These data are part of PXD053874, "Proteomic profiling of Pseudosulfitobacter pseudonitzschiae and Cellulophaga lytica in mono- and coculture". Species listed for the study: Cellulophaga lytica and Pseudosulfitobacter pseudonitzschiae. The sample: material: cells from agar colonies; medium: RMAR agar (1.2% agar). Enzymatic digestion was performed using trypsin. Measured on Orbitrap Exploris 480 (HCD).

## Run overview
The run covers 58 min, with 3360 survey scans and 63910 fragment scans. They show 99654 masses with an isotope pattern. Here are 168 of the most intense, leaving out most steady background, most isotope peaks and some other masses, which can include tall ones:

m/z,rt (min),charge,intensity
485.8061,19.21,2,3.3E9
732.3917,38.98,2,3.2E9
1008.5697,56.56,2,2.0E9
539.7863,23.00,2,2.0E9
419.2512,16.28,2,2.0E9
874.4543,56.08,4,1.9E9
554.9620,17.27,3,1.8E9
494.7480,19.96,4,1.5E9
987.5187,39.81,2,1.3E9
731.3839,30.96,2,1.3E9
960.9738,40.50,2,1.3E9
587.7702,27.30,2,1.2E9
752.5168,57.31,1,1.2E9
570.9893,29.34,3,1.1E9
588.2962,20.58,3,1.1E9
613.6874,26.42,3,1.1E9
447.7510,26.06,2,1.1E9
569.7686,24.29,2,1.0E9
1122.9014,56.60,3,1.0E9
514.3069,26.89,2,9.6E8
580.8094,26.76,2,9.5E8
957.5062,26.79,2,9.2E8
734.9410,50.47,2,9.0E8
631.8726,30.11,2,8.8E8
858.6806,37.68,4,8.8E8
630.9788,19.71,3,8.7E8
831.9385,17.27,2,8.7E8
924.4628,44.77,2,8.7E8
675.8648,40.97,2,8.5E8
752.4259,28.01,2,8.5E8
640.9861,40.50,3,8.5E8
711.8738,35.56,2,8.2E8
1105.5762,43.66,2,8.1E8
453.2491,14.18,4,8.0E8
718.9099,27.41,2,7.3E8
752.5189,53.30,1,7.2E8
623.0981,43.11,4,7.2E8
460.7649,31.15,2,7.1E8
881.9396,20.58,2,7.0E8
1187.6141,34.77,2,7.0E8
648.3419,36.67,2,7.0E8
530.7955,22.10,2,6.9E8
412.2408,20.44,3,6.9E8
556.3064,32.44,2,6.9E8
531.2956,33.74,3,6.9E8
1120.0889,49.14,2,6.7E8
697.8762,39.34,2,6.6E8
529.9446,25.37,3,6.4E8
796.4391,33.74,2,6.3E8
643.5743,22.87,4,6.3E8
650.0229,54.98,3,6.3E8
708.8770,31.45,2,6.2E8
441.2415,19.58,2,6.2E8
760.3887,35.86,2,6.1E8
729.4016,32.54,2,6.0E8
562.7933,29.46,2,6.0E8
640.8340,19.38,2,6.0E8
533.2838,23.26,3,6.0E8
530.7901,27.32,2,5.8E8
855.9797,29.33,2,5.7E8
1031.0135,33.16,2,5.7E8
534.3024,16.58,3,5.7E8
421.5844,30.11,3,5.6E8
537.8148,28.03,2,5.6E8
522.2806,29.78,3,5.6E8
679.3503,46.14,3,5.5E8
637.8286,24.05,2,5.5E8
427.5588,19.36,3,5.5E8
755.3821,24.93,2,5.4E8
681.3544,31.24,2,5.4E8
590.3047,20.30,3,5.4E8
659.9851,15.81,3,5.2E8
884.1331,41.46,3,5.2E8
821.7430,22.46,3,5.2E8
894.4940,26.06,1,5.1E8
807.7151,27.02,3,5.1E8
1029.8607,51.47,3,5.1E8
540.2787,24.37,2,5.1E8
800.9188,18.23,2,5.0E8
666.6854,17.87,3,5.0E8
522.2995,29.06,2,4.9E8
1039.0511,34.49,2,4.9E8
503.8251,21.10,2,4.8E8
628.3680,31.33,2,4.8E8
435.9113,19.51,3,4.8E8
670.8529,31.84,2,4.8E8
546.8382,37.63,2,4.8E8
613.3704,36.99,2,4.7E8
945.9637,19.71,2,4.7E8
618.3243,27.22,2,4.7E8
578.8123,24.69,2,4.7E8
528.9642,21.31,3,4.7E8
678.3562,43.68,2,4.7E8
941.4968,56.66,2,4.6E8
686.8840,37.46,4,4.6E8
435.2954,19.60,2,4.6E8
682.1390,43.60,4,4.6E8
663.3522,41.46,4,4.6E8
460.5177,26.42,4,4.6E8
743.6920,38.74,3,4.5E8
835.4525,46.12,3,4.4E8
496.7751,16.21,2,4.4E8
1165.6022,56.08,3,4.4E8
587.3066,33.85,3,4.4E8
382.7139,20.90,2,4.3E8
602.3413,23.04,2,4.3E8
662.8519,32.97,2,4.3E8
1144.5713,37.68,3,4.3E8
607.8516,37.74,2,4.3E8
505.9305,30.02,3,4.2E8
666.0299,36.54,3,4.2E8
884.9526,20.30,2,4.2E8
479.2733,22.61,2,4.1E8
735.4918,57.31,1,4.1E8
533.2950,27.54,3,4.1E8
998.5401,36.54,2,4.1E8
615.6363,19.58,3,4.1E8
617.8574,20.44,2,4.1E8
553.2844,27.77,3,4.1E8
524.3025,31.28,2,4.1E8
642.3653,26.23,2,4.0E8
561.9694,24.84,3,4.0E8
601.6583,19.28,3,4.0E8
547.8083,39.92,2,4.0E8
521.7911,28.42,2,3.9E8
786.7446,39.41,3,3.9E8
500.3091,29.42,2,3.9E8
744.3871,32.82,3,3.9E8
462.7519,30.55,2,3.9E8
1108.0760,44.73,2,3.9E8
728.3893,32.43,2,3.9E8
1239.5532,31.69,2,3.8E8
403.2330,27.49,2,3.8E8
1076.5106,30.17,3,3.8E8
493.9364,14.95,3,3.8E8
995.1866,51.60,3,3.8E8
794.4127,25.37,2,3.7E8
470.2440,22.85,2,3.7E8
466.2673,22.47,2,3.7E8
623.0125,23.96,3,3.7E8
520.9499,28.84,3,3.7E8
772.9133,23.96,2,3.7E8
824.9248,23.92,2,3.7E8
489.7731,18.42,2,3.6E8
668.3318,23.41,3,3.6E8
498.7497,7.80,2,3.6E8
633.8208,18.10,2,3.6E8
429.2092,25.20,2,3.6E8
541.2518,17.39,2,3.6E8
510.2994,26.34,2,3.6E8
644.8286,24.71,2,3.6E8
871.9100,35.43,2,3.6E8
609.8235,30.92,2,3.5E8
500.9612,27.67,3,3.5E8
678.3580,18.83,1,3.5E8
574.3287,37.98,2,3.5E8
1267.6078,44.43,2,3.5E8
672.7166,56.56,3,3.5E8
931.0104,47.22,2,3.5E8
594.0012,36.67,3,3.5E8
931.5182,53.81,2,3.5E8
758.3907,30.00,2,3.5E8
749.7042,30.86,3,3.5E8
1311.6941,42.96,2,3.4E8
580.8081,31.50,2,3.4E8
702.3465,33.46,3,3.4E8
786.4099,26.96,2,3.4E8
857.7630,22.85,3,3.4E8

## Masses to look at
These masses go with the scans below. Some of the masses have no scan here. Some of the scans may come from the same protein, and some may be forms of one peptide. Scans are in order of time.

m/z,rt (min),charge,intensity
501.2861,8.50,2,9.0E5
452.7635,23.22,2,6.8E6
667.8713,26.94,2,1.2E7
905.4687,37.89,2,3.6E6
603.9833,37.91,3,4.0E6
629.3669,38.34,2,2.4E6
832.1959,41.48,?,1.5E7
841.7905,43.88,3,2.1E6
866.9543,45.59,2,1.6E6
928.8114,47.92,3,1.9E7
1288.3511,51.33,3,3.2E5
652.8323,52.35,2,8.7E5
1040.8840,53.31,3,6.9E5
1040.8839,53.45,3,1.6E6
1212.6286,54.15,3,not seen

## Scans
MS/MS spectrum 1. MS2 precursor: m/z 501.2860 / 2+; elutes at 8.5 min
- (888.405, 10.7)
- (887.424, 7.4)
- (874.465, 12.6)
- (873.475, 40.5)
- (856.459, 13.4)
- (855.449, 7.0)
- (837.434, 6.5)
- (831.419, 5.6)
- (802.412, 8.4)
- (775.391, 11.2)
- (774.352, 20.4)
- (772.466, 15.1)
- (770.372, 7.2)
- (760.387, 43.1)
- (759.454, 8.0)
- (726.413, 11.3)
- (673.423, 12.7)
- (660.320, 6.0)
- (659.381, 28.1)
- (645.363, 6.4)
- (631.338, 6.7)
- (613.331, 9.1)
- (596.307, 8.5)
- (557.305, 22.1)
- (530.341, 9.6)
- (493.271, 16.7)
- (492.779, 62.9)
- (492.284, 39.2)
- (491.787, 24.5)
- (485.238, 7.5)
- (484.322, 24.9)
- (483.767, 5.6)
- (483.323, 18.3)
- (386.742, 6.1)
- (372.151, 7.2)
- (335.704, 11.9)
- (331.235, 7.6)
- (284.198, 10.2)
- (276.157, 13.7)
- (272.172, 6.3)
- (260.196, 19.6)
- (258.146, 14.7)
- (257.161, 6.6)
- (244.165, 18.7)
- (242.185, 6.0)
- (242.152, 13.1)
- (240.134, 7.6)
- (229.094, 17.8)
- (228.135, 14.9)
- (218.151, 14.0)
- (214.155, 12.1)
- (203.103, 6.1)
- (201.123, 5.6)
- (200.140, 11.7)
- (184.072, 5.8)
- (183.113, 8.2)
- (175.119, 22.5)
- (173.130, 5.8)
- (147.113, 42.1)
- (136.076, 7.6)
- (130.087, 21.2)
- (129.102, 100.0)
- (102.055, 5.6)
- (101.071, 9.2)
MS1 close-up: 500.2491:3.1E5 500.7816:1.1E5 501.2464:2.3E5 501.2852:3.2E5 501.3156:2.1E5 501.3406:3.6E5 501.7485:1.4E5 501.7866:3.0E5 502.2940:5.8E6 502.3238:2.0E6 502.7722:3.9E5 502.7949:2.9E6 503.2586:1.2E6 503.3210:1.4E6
Peak assignments:
147.113  y(1)
276.157  y(2)
645.363  y(5)
760.387  y(6)
873.475  y(7)
242.185  b(2)
613.331  b(5)
726.413  b(6)
855.449  b(7)
129.102  y(1)-18
130.087  y(1)-17
258.146  y(2)-18
596.307  b(5)-17
837.434  b(7)-18
492.284  p-18^2+
492.779  p-17^2+
372.151  internal-DQQ
485.238  internal-IDQQ
101.071  immonium Q
102.055  immonium E
Proposed peptide: KIDQQIEK, high, 99%
Protein: Peptidase M23 (Celly_1506, F0RIK1)

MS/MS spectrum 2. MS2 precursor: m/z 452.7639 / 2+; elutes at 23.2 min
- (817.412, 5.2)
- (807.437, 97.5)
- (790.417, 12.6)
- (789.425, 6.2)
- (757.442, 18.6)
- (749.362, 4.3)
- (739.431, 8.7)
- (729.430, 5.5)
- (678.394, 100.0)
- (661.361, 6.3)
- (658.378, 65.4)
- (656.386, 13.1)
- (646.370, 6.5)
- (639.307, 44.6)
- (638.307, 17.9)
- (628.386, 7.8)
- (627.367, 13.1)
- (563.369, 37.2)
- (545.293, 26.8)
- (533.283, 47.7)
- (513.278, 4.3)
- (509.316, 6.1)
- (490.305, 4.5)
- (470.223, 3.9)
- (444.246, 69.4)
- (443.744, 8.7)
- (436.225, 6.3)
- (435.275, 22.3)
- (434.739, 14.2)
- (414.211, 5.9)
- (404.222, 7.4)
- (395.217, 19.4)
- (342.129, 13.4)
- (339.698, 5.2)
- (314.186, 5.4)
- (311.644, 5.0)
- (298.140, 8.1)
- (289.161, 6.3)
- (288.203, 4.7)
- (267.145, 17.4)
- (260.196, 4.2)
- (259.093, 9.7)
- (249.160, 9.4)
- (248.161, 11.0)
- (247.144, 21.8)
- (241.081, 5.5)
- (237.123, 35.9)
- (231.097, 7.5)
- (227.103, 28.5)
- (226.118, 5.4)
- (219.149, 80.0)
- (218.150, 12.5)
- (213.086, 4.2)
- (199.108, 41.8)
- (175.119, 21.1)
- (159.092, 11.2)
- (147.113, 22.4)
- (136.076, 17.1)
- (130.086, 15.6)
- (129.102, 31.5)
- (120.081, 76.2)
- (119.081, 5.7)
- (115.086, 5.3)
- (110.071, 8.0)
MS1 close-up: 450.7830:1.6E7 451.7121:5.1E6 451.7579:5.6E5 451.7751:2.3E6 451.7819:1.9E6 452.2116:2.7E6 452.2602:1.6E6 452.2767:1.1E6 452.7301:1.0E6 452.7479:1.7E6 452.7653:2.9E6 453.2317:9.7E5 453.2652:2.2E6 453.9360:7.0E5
Peak assignments:
147.113  y(1)
218.150  y(2)
444.246  y(4)
545.293  y(5)
658.378  y(6)
757.442  y(7)
247.144  b(2)
129.102  y(1)-18
130.086  y(1)-17
739.431  y(7)-18
219.149  a(2)
298.140  internal-PEA
120.081  immonium F
Proposed peptide: FVLTPEAK, high, 99%
Protein: Peptidase M23 (Celly_1506, F0RIK1)

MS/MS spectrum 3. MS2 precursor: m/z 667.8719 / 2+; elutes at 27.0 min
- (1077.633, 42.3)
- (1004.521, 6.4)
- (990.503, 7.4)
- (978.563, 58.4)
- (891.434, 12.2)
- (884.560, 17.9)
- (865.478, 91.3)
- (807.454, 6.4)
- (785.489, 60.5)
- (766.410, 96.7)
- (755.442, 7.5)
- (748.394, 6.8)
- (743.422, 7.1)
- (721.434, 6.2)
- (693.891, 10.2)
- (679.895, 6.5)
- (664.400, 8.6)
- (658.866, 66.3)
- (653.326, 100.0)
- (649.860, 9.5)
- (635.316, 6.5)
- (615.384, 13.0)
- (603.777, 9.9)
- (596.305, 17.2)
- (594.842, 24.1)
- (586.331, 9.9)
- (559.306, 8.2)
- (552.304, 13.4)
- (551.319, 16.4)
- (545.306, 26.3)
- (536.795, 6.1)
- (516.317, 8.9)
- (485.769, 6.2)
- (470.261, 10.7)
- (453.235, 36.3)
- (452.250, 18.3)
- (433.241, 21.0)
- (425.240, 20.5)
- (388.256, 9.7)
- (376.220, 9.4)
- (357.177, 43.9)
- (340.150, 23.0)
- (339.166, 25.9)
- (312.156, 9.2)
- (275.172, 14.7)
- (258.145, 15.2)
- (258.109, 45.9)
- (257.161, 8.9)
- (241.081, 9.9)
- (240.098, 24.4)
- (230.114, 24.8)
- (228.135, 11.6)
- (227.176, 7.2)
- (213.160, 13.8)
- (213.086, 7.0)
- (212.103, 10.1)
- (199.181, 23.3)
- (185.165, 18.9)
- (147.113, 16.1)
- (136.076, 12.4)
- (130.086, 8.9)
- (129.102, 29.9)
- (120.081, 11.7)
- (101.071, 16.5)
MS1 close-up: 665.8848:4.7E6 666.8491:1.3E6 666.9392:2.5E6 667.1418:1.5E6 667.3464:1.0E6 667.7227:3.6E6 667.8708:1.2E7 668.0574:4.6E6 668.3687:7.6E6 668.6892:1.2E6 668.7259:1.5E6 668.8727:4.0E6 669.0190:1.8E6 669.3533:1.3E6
Peak assignments:
147.113  y(1)
388.256  y(3)
865.478  y(7)
433.241  y(7)^2+
978.563  y(8)
228.135  b(2)
357.177  b(3)
470.261  b(4)
129.102  y(1)-18
130.086  y(1)-17
545.306  y(9)-18^2+
339.166  b(3)-18
340.150  b(3)-17
452.250  b(4)-18
453.235  b(4)-17
658.866  p-18^2+
101.071  immonium Q
136.076  immonium Y
Proposed peptide: INELYKGEQLK, very low, 35% or INELYKGELQK, very low, 25%
Protein: Lipoprotein (Celly_1782, F0RBX1), if the peptide is right

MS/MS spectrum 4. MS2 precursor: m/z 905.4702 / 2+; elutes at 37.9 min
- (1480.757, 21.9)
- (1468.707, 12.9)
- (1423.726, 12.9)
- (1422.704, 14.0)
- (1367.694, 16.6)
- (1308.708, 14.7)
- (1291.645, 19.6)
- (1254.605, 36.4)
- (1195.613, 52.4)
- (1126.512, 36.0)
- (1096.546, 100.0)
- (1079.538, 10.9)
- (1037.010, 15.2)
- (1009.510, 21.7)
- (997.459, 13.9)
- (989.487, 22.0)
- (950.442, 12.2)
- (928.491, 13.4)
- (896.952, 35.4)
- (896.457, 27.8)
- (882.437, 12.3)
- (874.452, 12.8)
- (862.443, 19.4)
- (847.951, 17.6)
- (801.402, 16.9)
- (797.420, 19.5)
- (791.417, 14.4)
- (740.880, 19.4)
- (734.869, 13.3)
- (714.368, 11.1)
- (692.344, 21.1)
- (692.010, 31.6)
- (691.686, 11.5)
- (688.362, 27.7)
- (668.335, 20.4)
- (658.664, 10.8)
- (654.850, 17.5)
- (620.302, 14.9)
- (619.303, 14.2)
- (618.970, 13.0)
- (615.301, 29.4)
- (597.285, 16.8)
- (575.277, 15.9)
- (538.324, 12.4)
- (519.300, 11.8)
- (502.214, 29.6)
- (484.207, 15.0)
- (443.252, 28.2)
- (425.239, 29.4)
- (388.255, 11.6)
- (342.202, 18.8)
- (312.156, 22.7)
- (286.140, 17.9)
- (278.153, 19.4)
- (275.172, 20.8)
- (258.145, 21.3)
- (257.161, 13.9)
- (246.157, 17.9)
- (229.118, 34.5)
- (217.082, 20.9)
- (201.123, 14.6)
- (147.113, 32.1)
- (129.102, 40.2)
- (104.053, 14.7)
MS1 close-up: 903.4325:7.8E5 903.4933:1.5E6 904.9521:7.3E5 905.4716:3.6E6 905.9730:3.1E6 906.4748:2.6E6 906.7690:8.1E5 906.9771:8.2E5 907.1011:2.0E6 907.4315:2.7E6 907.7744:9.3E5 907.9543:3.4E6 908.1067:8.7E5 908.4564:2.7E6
Peak assignments:
147.113  y(1)
275.172  y(2)
388.255  y(3)
519.300  y(4)
882.437  y(7)
997.459  y(8)
1126.512  y(9)
1254.605  y(10)
1367.694  y(11)
1468.707  y(12)
734.869  y(12)^2+
791.417  y(13)^2+
847.951  y(14)^2+
229.118  b(2)
342.202  b(3)
443.252  b(4)
928.491  b(8)
1291.645  b(11)
1422.704  b(12)
129.102  y(1)-18
257.161  y(2)-18
258.145  y(2)-17
619.303  y(10)-17^2+
425.239  b(4)-18
538.324  b(5)-18
201.123  a(2)
896.457  p-18^2+
896.952  p-17^2+
104.053  immonium M
Proposed peptide: DLLTLKEDYAEMIQK, high, 99%
Protein: Peptidase M23 (Celly_1506, F0RIK1)

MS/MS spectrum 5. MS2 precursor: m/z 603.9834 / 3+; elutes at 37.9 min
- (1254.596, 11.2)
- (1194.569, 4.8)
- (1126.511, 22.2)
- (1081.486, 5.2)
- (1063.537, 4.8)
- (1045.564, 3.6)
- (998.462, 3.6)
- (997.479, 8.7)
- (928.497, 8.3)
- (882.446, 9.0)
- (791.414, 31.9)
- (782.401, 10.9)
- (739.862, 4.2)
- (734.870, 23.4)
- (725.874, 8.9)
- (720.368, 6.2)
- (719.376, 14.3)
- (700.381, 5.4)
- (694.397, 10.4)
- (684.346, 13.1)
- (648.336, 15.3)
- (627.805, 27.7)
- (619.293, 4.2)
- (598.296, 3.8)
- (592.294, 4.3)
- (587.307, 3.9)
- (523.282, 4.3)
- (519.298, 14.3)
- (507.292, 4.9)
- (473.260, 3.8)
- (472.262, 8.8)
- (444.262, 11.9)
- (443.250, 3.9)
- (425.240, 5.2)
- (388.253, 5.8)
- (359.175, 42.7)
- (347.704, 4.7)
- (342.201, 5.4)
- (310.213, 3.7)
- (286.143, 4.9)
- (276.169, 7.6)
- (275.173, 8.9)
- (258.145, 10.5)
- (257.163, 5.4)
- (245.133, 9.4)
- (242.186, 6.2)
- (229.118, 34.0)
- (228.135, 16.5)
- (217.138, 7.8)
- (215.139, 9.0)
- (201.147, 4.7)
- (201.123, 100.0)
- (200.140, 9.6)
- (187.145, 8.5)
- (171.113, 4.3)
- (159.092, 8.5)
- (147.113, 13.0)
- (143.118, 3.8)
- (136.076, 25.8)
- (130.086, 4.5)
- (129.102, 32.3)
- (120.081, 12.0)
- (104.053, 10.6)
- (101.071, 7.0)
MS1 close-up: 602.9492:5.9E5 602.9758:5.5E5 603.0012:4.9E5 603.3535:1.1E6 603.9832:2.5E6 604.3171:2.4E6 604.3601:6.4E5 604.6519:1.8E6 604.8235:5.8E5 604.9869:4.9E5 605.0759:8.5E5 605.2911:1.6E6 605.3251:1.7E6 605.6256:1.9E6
The same neutral mass as scan 4, in a different charge state and at about the same time. The peaks in common include scan 4's y(2), y(3), y(4), y(7), y(9), y(10), y(12)^2+ and y(13)^2+.
Peak assignments:
147.113  y(1)
275.173  y(2)
388.253  y(3)
519.298  y(4)
648.336  y(5)
719.376  y(6)
882.446  y(7)
1126.511  y(9)
1254.596  y(10)
627.805  y(10)^2+
684.346  y(11)^2+
734.870  y(12)^2+
791.414  y(13)^2+
229.118  b(2)
342.201  b(3)
443.250  b(4)
928.497  b(8)
129.102  y(1)-18
130.086  y(1)-17
257.163  y(2)-18
258.145  y(2)-17
619.293  y(10)-17^2+
725.874  y(12)-18^2+
782.401  y(13)-18^2+
425.240  b(4)-18
201.123  a(2)
187.145  internal-LT-28
215.139  internal-LT
217.138  internal-MI-28
242.186  internal-LK
245.133  internal-MI
101.071  immonium Q
104.053  immonium M
136.076  immonium Y
Proposed peptide: DLLTLKEDYAEMIQK, high, 99%
Protein: Peptidase M23 (Celly_1506, F0RIK1)

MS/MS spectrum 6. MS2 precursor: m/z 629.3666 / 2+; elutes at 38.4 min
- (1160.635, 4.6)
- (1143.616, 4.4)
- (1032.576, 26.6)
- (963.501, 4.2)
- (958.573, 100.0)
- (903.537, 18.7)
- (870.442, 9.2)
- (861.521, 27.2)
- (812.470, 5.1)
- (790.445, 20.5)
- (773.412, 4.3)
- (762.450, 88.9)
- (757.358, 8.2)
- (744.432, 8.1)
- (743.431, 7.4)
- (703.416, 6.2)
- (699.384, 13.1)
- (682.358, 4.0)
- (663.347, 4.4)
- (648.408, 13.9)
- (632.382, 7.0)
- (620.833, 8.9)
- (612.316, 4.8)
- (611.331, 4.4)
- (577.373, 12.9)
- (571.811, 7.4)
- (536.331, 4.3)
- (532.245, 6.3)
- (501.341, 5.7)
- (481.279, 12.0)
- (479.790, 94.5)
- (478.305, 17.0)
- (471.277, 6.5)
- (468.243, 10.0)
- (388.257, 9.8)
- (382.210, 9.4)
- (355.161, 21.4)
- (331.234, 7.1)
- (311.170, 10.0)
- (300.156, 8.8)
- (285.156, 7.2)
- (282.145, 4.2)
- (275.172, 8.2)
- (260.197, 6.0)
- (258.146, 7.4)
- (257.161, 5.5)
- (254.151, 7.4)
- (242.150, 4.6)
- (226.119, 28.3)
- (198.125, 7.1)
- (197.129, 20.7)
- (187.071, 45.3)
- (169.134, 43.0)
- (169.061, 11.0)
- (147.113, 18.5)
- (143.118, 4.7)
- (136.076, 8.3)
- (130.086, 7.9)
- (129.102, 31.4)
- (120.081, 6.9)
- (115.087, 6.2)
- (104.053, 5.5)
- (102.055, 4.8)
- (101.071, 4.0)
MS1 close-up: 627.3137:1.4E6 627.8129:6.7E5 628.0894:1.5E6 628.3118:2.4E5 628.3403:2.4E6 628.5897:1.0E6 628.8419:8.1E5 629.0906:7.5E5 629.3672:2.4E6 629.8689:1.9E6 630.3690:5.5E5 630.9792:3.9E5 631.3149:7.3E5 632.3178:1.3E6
Peak assignments:
147.113  y(1)
260.197  y(2)
331.234  y(3)
478.305  y(4)
577.373  y(5)
648.408  y(6)
762.450  y(7)
861.521  y(8)
958.573  y(9)
479.790  y(9)^2+
536.331  y(10)^2+
187.071  b(2)
300.156  b(3)
129.102  y(1)-18
130.086  y(1)-17
471.277  y(9)-17^2+
169.061  b(2)-18
282.145  b(3)-18
663.347  b(7)-18
102.055  a(1)
169.134  internal-PV-28
197.129  internal-PV
285.156  internal-VNA
311.170  internal-PVN
382.210  internal-PVNA
481.279  internal-PVNAV
120.081  immonium F
Proposed peptide: EGLPVNAVFALK, high, 99%
Protein: TonB-dependent receptor plug (Celly_1441, F0RID7)

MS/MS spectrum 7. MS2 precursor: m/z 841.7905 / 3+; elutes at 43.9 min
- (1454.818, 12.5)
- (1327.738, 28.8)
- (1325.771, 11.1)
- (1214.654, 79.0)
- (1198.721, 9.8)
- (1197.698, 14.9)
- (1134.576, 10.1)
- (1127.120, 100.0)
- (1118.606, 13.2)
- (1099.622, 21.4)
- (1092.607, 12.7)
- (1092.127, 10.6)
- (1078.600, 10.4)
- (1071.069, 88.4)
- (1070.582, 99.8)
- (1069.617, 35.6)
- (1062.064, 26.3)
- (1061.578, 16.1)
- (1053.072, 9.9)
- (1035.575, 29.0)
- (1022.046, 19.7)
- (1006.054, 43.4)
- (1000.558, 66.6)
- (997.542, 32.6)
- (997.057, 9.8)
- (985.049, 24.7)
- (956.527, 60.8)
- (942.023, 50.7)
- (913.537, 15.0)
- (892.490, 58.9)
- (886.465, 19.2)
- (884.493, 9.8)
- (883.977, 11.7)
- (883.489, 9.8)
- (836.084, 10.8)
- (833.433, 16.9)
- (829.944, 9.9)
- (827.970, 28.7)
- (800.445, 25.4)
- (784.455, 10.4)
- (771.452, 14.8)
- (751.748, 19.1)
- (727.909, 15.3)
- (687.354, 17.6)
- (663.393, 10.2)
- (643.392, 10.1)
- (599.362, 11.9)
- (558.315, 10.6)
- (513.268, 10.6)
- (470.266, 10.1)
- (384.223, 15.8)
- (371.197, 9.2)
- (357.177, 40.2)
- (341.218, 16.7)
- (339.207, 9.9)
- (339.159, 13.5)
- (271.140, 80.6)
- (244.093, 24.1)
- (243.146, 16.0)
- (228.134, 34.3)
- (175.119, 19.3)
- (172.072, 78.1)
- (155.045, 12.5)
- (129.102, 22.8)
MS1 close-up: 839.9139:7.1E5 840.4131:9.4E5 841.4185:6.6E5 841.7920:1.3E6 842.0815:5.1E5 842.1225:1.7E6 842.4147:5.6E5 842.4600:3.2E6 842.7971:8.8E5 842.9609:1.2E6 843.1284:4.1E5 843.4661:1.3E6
Peak assignments:
175.119  y(1)
643.392  y(5)
771.452  y(6)
956.527  y(8)
1069.617  y(9)
1197.698  y(10)
599.362  y(10)^2+
1325.771  y(11)
663.393  y(11)^2+
1454.818  y(12)
727.909  y(12)^2+
784.455  y(13)^2+
827.970  y(14)^2+
892.490  y(15)^2+
942.023  y(16)^2+
1006.054  y(17)^2+
1070.582  y(18)^2+
1127.120  y(19)^2+
751.748  y(19)^3+
172.072  b(2)
271.140  b(3)
384.223  b(4)
513.268  b(5)
883.489  y(15)-18^2+
883.977  y(15)-17^2+
997.057  y(17)-18^2+
997.542  y(17)-17^2+
1061.578  y(18)-18^2+
1062.064  y(18)-17^2+
1118.606  y(19)-17^2+
155.045  b(2)-17
243.146  a(3)
228.134  internal-QV
341.218  internal-QLV
371.197  internal-LEQ
Proposed peptide: GNVLEQVESLEQKINAQQQLVR, high, 99%
Protein: Peptidase M23 (Celly_1506, F0RIK1)
Likely interfering peptide: ENLIDVSLLEFHVR (2+), giving b(2) 244.093, b(3) 357.177, b(4) 470.266, y(4) 558.315, y(6) 800.445, y(8) 1000.558, y(10) 1214.654, y(11) 1327.738

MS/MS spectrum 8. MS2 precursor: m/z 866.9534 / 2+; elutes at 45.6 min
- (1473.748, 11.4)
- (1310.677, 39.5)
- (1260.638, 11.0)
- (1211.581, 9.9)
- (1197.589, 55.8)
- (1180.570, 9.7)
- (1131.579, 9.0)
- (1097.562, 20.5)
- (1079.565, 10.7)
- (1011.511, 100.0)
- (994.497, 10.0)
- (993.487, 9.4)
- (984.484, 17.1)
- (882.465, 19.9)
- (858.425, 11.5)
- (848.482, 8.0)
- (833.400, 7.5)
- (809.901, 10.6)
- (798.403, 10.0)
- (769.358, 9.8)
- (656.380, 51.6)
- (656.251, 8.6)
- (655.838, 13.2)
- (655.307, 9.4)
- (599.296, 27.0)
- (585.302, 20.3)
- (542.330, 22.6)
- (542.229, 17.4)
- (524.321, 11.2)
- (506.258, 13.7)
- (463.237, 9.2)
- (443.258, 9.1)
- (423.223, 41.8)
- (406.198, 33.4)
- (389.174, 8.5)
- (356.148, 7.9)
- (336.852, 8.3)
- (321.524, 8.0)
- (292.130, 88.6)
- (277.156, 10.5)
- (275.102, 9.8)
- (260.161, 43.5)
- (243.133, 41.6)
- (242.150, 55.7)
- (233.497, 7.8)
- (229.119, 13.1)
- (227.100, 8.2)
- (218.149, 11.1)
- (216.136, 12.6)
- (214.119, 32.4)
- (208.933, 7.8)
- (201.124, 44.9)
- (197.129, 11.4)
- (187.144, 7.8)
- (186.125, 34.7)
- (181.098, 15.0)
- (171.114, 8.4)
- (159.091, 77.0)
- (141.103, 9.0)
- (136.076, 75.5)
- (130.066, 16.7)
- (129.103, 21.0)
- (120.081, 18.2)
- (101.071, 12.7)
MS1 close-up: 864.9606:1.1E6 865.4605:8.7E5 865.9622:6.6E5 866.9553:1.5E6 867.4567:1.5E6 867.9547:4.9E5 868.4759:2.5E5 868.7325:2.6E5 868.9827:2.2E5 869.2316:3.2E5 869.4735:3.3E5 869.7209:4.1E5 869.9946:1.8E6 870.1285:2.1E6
Peak assignments:
260.161  y(2)
423.223  y(3)
214.119  b(2)
542.330  b(5)
656.380  b(6)
882.465  b(8)
1011.511  b(9)
506.258  b(9)^2+
1197.589  b(10)
599.296  b(10)^2+
1310.677  b(11)
655.838  b(11)^2+
1473.748  b(12)
242.150  y(2)-18
243.133  y(2)-17
406.198  y(3)-17
524.321  b(5)-18
993.487  b(9)-18
994.497  b(9)-17
1180.570  b(10)-17
186.125  a(2)
858.425  p-17^2+
216.136  internal-SK
277.156  internal-IY
292.130  internal-YQ
356.148  internal-PEE
443.258  internal-SKLN
463.237  internal-WIY
542.229  internal-PEEW
655.307  internal-PEEWI
101.071  immonium Q
136.076  immonium Y
159.091  immonium W
Proposed peptide: NVSKLNPEEWIYQL, high, 99%
Protein: Peptidase M23 (Celly_1506, F0RIK1)

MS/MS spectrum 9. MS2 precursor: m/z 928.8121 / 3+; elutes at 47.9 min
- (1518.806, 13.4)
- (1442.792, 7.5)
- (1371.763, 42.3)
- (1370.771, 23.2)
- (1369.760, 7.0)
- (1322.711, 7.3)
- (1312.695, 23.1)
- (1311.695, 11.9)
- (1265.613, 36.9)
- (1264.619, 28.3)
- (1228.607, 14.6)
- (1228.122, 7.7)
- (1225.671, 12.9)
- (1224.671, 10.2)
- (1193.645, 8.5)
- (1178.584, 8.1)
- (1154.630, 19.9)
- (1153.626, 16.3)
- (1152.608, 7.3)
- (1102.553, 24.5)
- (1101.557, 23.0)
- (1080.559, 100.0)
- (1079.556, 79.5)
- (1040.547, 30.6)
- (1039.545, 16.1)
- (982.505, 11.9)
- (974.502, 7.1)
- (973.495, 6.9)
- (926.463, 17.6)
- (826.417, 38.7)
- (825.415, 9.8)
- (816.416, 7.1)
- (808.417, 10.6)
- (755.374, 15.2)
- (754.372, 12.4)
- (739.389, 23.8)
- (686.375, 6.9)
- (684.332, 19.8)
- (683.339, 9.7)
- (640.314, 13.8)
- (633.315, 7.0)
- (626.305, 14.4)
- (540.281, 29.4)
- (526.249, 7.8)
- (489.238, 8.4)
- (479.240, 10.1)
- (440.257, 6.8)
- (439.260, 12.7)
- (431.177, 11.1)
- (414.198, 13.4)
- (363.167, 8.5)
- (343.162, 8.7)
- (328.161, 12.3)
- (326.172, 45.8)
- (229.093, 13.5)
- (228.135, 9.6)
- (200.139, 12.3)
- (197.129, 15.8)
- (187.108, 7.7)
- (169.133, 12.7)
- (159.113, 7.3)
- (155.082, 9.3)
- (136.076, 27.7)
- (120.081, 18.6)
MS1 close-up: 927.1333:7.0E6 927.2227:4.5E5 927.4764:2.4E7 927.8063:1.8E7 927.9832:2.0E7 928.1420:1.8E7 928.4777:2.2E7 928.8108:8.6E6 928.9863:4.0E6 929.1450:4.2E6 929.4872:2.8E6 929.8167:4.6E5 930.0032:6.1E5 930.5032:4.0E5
Peak assignments: no assignments
Proposed peptide: no confident match
A peptide near this m/z would explain some peaks: AHNGVFLSFQYPVEIPGVSVTNFMK (3+), giving b(6) 626.305, y(5) 640.314, b(7) 739.389, b(8) 826.417, b(9) 973.495, y(9) 982.505, y(10) 1079.556, b(11) 1264.619

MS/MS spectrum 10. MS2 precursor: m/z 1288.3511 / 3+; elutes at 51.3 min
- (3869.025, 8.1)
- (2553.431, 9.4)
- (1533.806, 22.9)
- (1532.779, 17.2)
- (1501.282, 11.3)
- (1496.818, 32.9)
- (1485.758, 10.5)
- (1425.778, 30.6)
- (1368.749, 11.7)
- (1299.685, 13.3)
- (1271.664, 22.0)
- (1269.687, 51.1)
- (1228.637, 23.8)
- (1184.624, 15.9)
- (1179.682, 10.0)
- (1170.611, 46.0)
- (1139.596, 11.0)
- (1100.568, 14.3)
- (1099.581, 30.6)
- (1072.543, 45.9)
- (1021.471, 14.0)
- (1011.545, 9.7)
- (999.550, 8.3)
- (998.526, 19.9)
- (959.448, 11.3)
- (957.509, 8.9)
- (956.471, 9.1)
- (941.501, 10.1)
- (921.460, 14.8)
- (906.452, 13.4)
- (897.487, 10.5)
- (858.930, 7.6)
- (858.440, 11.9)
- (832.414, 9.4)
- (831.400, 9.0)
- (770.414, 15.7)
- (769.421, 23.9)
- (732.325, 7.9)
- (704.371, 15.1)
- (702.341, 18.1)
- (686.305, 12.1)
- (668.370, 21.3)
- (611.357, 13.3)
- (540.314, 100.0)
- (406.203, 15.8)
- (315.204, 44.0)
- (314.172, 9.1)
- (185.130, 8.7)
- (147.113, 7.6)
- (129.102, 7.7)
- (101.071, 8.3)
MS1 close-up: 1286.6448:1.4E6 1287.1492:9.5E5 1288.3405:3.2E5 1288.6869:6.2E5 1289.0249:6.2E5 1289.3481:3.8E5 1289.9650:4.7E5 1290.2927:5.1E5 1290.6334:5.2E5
Peak assignments:
147.113  y(1)
315.204  y(3)
540.314  y(6)
611.357  y(7)
668.370  y(8)
769.421  y(9)
897.487  y(10)
998.526  y(11)
1099.581  y(12)
1170.611  y(13)
1269.687  y(14)
1368.749  y(15)
1425.778  y(16)
1496.818  y(17)
1011.545  y(22)^2+
702.341  b(6)
831.400  b(7)
959.448  b(8)
1072.543  b(9)
1228.637  b(11)
1299.685  b(12)
1485.758  b(14)
921.460  b(17)^2+
129.102  y(1)-18
704.371  y(16)-18^2+
1271.664  a(12)
101.071  immonium Q
Proposed peptide: VKMDDIEQIGVASVDQLLQGQVAGVVATTQTGAPGAPAK, high, 99%
Protein: TonB-dependent receptor plug (Celly_1441, F0RID7)

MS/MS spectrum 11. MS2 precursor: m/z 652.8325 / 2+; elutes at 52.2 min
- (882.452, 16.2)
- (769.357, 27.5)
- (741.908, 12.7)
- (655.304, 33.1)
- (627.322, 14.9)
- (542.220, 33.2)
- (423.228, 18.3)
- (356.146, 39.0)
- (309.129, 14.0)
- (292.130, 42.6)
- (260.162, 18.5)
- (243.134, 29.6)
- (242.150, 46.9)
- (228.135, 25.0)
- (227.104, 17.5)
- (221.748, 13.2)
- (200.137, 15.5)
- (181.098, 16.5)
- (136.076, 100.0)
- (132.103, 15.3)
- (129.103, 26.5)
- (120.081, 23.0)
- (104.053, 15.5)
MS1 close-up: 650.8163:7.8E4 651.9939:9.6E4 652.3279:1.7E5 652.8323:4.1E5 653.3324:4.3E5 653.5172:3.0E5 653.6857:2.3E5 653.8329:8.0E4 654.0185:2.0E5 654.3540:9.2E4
Relative to scan 8, this peptide measures about 428.24 Da lighter. Shared peaks include scan 8's y(2) and y(3). Shifted by that mass: scan 8's b(6) to 228.135 (b(2) here), b(10) to 769.357 (b(6) here), b(11) to 882.452 (b(7) here).
Peak assignments:
132.103  y(1)
260.162  y(2)
423.228  y(3)
228.135  b(2)
769.357  b(6)
882.452  b(7)
242.150  y(2)-18
243.134  y(2)-17
200.137  a(2)
227.104  internal-PE
292.130  internal-YQ
356.146  internal-PEE
136.076  immonium Y
Proposed peptide: LNPEEWIYQL, high, 99%
Protein: Peptidase M23 (Celly_1506, F0RIK1)

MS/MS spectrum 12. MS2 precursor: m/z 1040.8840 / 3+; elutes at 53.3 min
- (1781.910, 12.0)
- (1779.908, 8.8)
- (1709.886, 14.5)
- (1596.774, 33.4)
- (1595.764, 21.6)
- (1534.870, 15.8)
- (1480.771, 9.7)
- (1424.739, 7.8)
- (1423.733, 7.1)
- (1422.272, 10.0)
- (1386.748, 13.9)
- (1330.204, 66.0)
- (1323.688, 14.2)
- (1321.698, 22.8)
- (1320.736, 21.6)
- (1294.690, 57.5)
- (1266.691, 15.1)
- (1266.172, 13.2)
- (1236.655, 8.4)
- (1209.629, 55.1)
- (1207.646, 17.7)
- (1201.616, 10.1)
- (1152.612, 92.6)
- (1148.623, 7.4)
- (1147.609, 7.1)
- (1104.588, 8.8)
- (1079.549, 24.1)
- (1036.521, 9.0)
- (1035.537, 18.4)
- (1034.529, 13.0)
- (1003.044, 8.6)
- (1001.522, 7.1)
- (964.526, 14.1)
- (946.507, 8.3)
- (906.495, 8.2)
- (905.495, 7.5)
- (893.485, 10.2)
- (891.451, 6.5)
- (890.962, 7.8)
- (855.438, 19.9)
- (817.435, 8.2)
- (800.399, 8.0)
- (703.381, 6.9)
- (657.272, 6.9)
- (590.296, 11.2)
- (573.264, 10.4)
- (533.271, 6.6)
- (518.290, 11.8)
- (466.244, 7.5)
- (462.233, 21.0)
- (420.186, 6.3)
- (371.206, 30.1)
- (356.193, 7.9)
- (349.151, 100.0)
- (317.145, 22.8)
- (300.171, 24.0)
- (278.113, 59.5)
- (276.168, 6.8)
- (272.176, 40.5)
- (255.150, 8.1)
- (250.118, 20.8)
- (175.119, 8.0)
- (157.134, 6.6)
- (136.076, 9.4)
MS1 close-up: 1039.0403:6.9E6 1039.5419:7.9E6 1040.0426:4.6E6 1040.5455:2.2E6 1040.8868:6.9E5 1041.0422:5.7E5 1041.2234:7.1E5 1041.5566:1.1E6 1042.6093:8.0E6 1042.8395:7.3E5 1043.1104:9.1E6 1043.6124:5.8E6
Peak assignments:
175.119  y(1)
466.244  y(4)
893.485  y(9)
964.526  y(10)
1079.549  y(11)
1207.646  y(12)
1320.736  y(13)
1534.870  y(15)
946.507  y(18)^2+
1003.044  y(19)^2+
1152.612  y(22)^2+
1209.629  y(23)^2+
1266.172  y(24)^2+
1294.690  y(25)^2+
1330.204  y(26)^2+
1386.748  y(27)^2+
1422.272  y(28)^2+
278.113  b(2)
349.151  b(3)
462.233  b(4)
533.271  b(5)
590.296  b(6)
703.381  b(7)
817.435  b(8)
1001.522  b(10)
1321.698  y(26)-17^2+
573.264  b(6)-17
800.399  b(8)-17
250.118  a(2)
356.193  internal-AGLN
657.272  internal-PSDIED
136.076  immonium Y
Proposed peptide: NYAIAGLNPSDIEDITILKDAAATAIYGAR, high, 99%
Protein: TonB-dependent receptor plug (Celly_1441, F0RID7)

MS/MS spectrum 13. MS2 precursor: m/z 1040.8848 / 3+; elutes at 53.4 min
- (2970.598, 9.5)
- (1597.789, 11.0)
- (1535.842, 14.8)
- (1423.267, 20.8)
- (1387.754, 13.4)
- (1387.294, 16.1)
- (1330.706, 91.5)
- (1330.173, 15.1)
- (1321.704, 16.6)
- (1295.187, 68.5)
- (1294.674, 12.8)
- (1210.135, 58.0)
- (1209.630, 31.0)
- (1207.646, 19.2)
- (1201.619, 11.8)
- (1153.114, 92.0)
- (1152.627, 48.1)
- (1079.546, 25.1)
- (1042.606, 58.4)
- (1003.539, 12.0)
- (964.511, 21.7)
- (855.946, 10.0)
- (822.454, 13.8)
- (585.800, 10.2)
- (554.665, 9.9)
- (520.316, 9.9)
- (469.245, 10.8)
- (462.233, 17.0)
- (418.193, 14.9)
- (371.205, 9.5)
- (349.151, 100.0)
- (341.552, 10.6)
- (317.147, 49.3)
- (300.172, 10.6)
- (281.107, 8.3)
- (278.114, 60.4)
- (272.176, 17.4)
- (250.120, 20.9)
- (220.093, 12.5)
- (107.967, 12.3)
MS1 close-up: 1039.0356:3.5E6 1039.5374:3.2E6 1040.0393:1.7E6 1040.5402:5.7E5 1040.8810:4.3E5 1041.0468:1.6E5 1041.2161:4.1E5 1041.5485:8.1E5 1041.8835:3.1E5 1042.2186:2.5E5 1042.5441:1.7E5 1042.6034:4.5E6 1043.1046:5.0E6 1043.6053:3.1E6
The same precursor as scan 12 and at about the same time. Recurring here: that scan's b(3), b(4), y(10), y(11), y(12), y(22)^2+, y(23)^2+ and y(25)^2+.
Peak assignments:
822.454  y(8)
964.511  y(10)
1079.546  y(11)
1207.646  y(12)
1152.627  y(22)^2+
1209.630  y(23)^2+
1294.674  y(25)^2+
278.114  b(2)
349.151  b(3)
462.233  b(4)
1321.704  y(26)-17^2+
250.120  a(2)
1210.135  y(23)^2+ iso1
Proposed peptide: NYAIAGLNPSDIEDITILKDAAATAIYGAR, fairly high, 90%
Protein: TonB-dependent receptor plug (Celly_1441, F0RID7)

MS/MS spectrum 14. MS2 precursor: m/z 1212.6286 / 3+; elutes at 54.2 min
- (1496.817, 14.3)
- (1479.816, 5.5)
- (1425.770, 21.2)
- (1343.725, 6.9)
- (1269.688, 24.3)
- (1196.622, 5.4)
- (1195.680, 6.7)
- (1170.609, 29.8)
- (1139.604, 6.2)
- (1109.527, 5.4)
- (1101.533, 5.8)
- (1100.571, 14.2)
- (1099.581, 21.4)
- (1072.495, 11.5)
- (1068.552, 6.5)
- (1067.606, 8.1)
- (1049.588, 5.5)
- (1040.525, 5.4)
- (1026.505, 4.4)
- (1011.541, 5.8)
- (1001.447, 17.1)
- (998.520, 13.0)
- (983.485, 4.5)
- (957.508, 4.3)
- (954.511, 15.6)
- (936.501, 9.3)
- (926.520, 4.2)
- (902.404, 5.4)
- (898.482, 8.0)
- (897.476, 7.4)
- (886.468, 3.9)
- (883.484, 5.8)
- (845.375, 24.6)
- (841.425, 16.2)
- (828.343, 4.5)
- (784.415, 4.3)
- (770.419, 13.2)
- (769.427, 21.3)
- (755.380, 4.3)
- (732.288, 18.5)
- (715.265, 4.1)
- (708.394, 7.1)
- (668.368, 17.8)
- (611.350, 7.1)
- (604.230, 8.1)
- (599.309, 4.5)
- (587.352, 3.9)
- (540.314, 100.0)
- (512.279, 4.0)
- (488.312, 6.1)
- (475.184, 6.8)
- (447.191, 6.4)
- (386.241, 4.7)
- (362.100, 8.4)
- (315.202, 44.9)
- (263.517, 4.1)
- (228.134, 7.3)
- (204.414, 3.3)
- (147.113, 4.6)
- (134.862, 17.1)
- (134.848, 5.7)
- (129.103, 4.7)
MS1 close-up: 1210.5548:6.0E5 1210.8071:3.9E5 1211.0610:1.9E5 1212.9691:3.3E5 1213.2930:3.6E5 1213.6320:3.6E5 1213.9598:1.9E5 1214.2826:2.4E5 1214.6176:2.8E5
Relative to scan 10, the neutral mass is about 227.17 Da lighter. Shared peaks include that scan's y(10), y(11), y(12), y(13), y(14), y(16), y(17) and y(22)^2+. Shifted by that mass: scan 10's b(6) to 475.184 (b(4) here), b(7) to 604.230 (b(5) here), b(8) to 732.288 (b(6) here), b(9) to 845.375 (b(7) here), b(11) to 1001.447 (b(9) here).
Peak assignments:
147.113  y(1)
315.202  y(3)
386.241  y(4)
540.314  y(6)
611.350  y(7)
668.368  y(8)
769.427  y(9)
897.476  y(10)
998.520  y(11)
1099.581  y(12)
1170.609  y(13)
1269.688  y(14)
1425.770  y(16)
1496.817  y(17)
1011.541  y(22)^2+
362.100  b(3)
475.184  b(4)
604.230  b(5)
732.288  b(6)
845.375  b(7)
902.404  b(8)
1001.447  b(9)
1072.495  b(10)
129.103  y(1)-18
715.265  b(6)-17
828.343  b(7)-17
447.191  a(4)
228.134  internal-QV
898.482  y(10) iso1
Proposed peptide: MDDIEQIGVASVDQLLQGQVAGVVATTQTGAPGAPAK, high, 99%
Protein: TonB-dependent receptor plug (Celly_1441, F0RID7)

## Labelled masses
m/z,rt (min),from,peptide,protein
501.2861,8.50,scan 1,KIDQQIEK,Peptidase M23 (F0RIK1)
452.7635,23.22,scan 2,FVLTPEAK,Peptidase M23 (F0RIK1)
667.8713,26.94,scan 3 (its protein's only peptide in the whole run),INELYKGEQLK (only a guess),"Lipoprotein (F0RBX1), if the peptide is right (rests on one peptide)"
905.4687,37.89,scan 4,DLLTLKEDYAEMIQK,Peptidase M23 (F0RIK1)
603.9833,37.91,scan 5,DLLTLKEDYAEMIQK,Peptidase M23 (F0RIK1)
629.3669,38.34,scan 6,EGLPVNAVFALK,TonB-dependent receptor plug (F0RID7)
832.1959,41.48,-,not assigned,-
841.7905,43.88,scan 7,GNVLEQVESLEQKINAQQQLVR,Peptidase M23 (F0RIK1)
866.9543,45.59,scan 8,NVSKLNPEEWIYQL,Peptidase M23 (F0RIK1)
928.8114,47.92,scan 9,not assigned,-
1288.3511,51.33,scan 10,VKMDDIEQIGVASVDQLLQGQVAGVVATTQTGAPGAPAK,TonB-dependent receptor plug (F0RID7)
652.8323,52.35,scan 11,LNPEEWIYQL,Peptidase M23 (F0RIK1)
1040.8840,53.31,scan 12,NYAIAGLNPSDIEDITILKDAAATAIYGAR,TonB-dependent receptor plug (F0RID7)
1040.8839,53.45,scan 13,NYAIAGLNPSDIEDITILKDAAATAIYGAR,TonB-dependent receptor plug (F0RID7)
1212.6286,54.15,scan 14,MDDIEQIGVASVDQLLQGQVAGVVATTQTGAPGAPAK,TonB-dependent receptor plug (F0RID7)

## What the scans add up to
- Scans 1, 2, 4, 5, 7, 8 and 11: 6 peptides of Peptidase M23 (Celly_1506, F0RIK1). These scans cover residues 55-76, 102-116, 229-236, 262-269 and 396-409 of its 409 residues.
- Scans 6, 10, 12, 13 and 14: 4 peptides of TonB-dependent receptor plug (Celly_1441, F0RID7). These scans cover residues 139-177, 220-249 and 866-877 of its 1112 residues.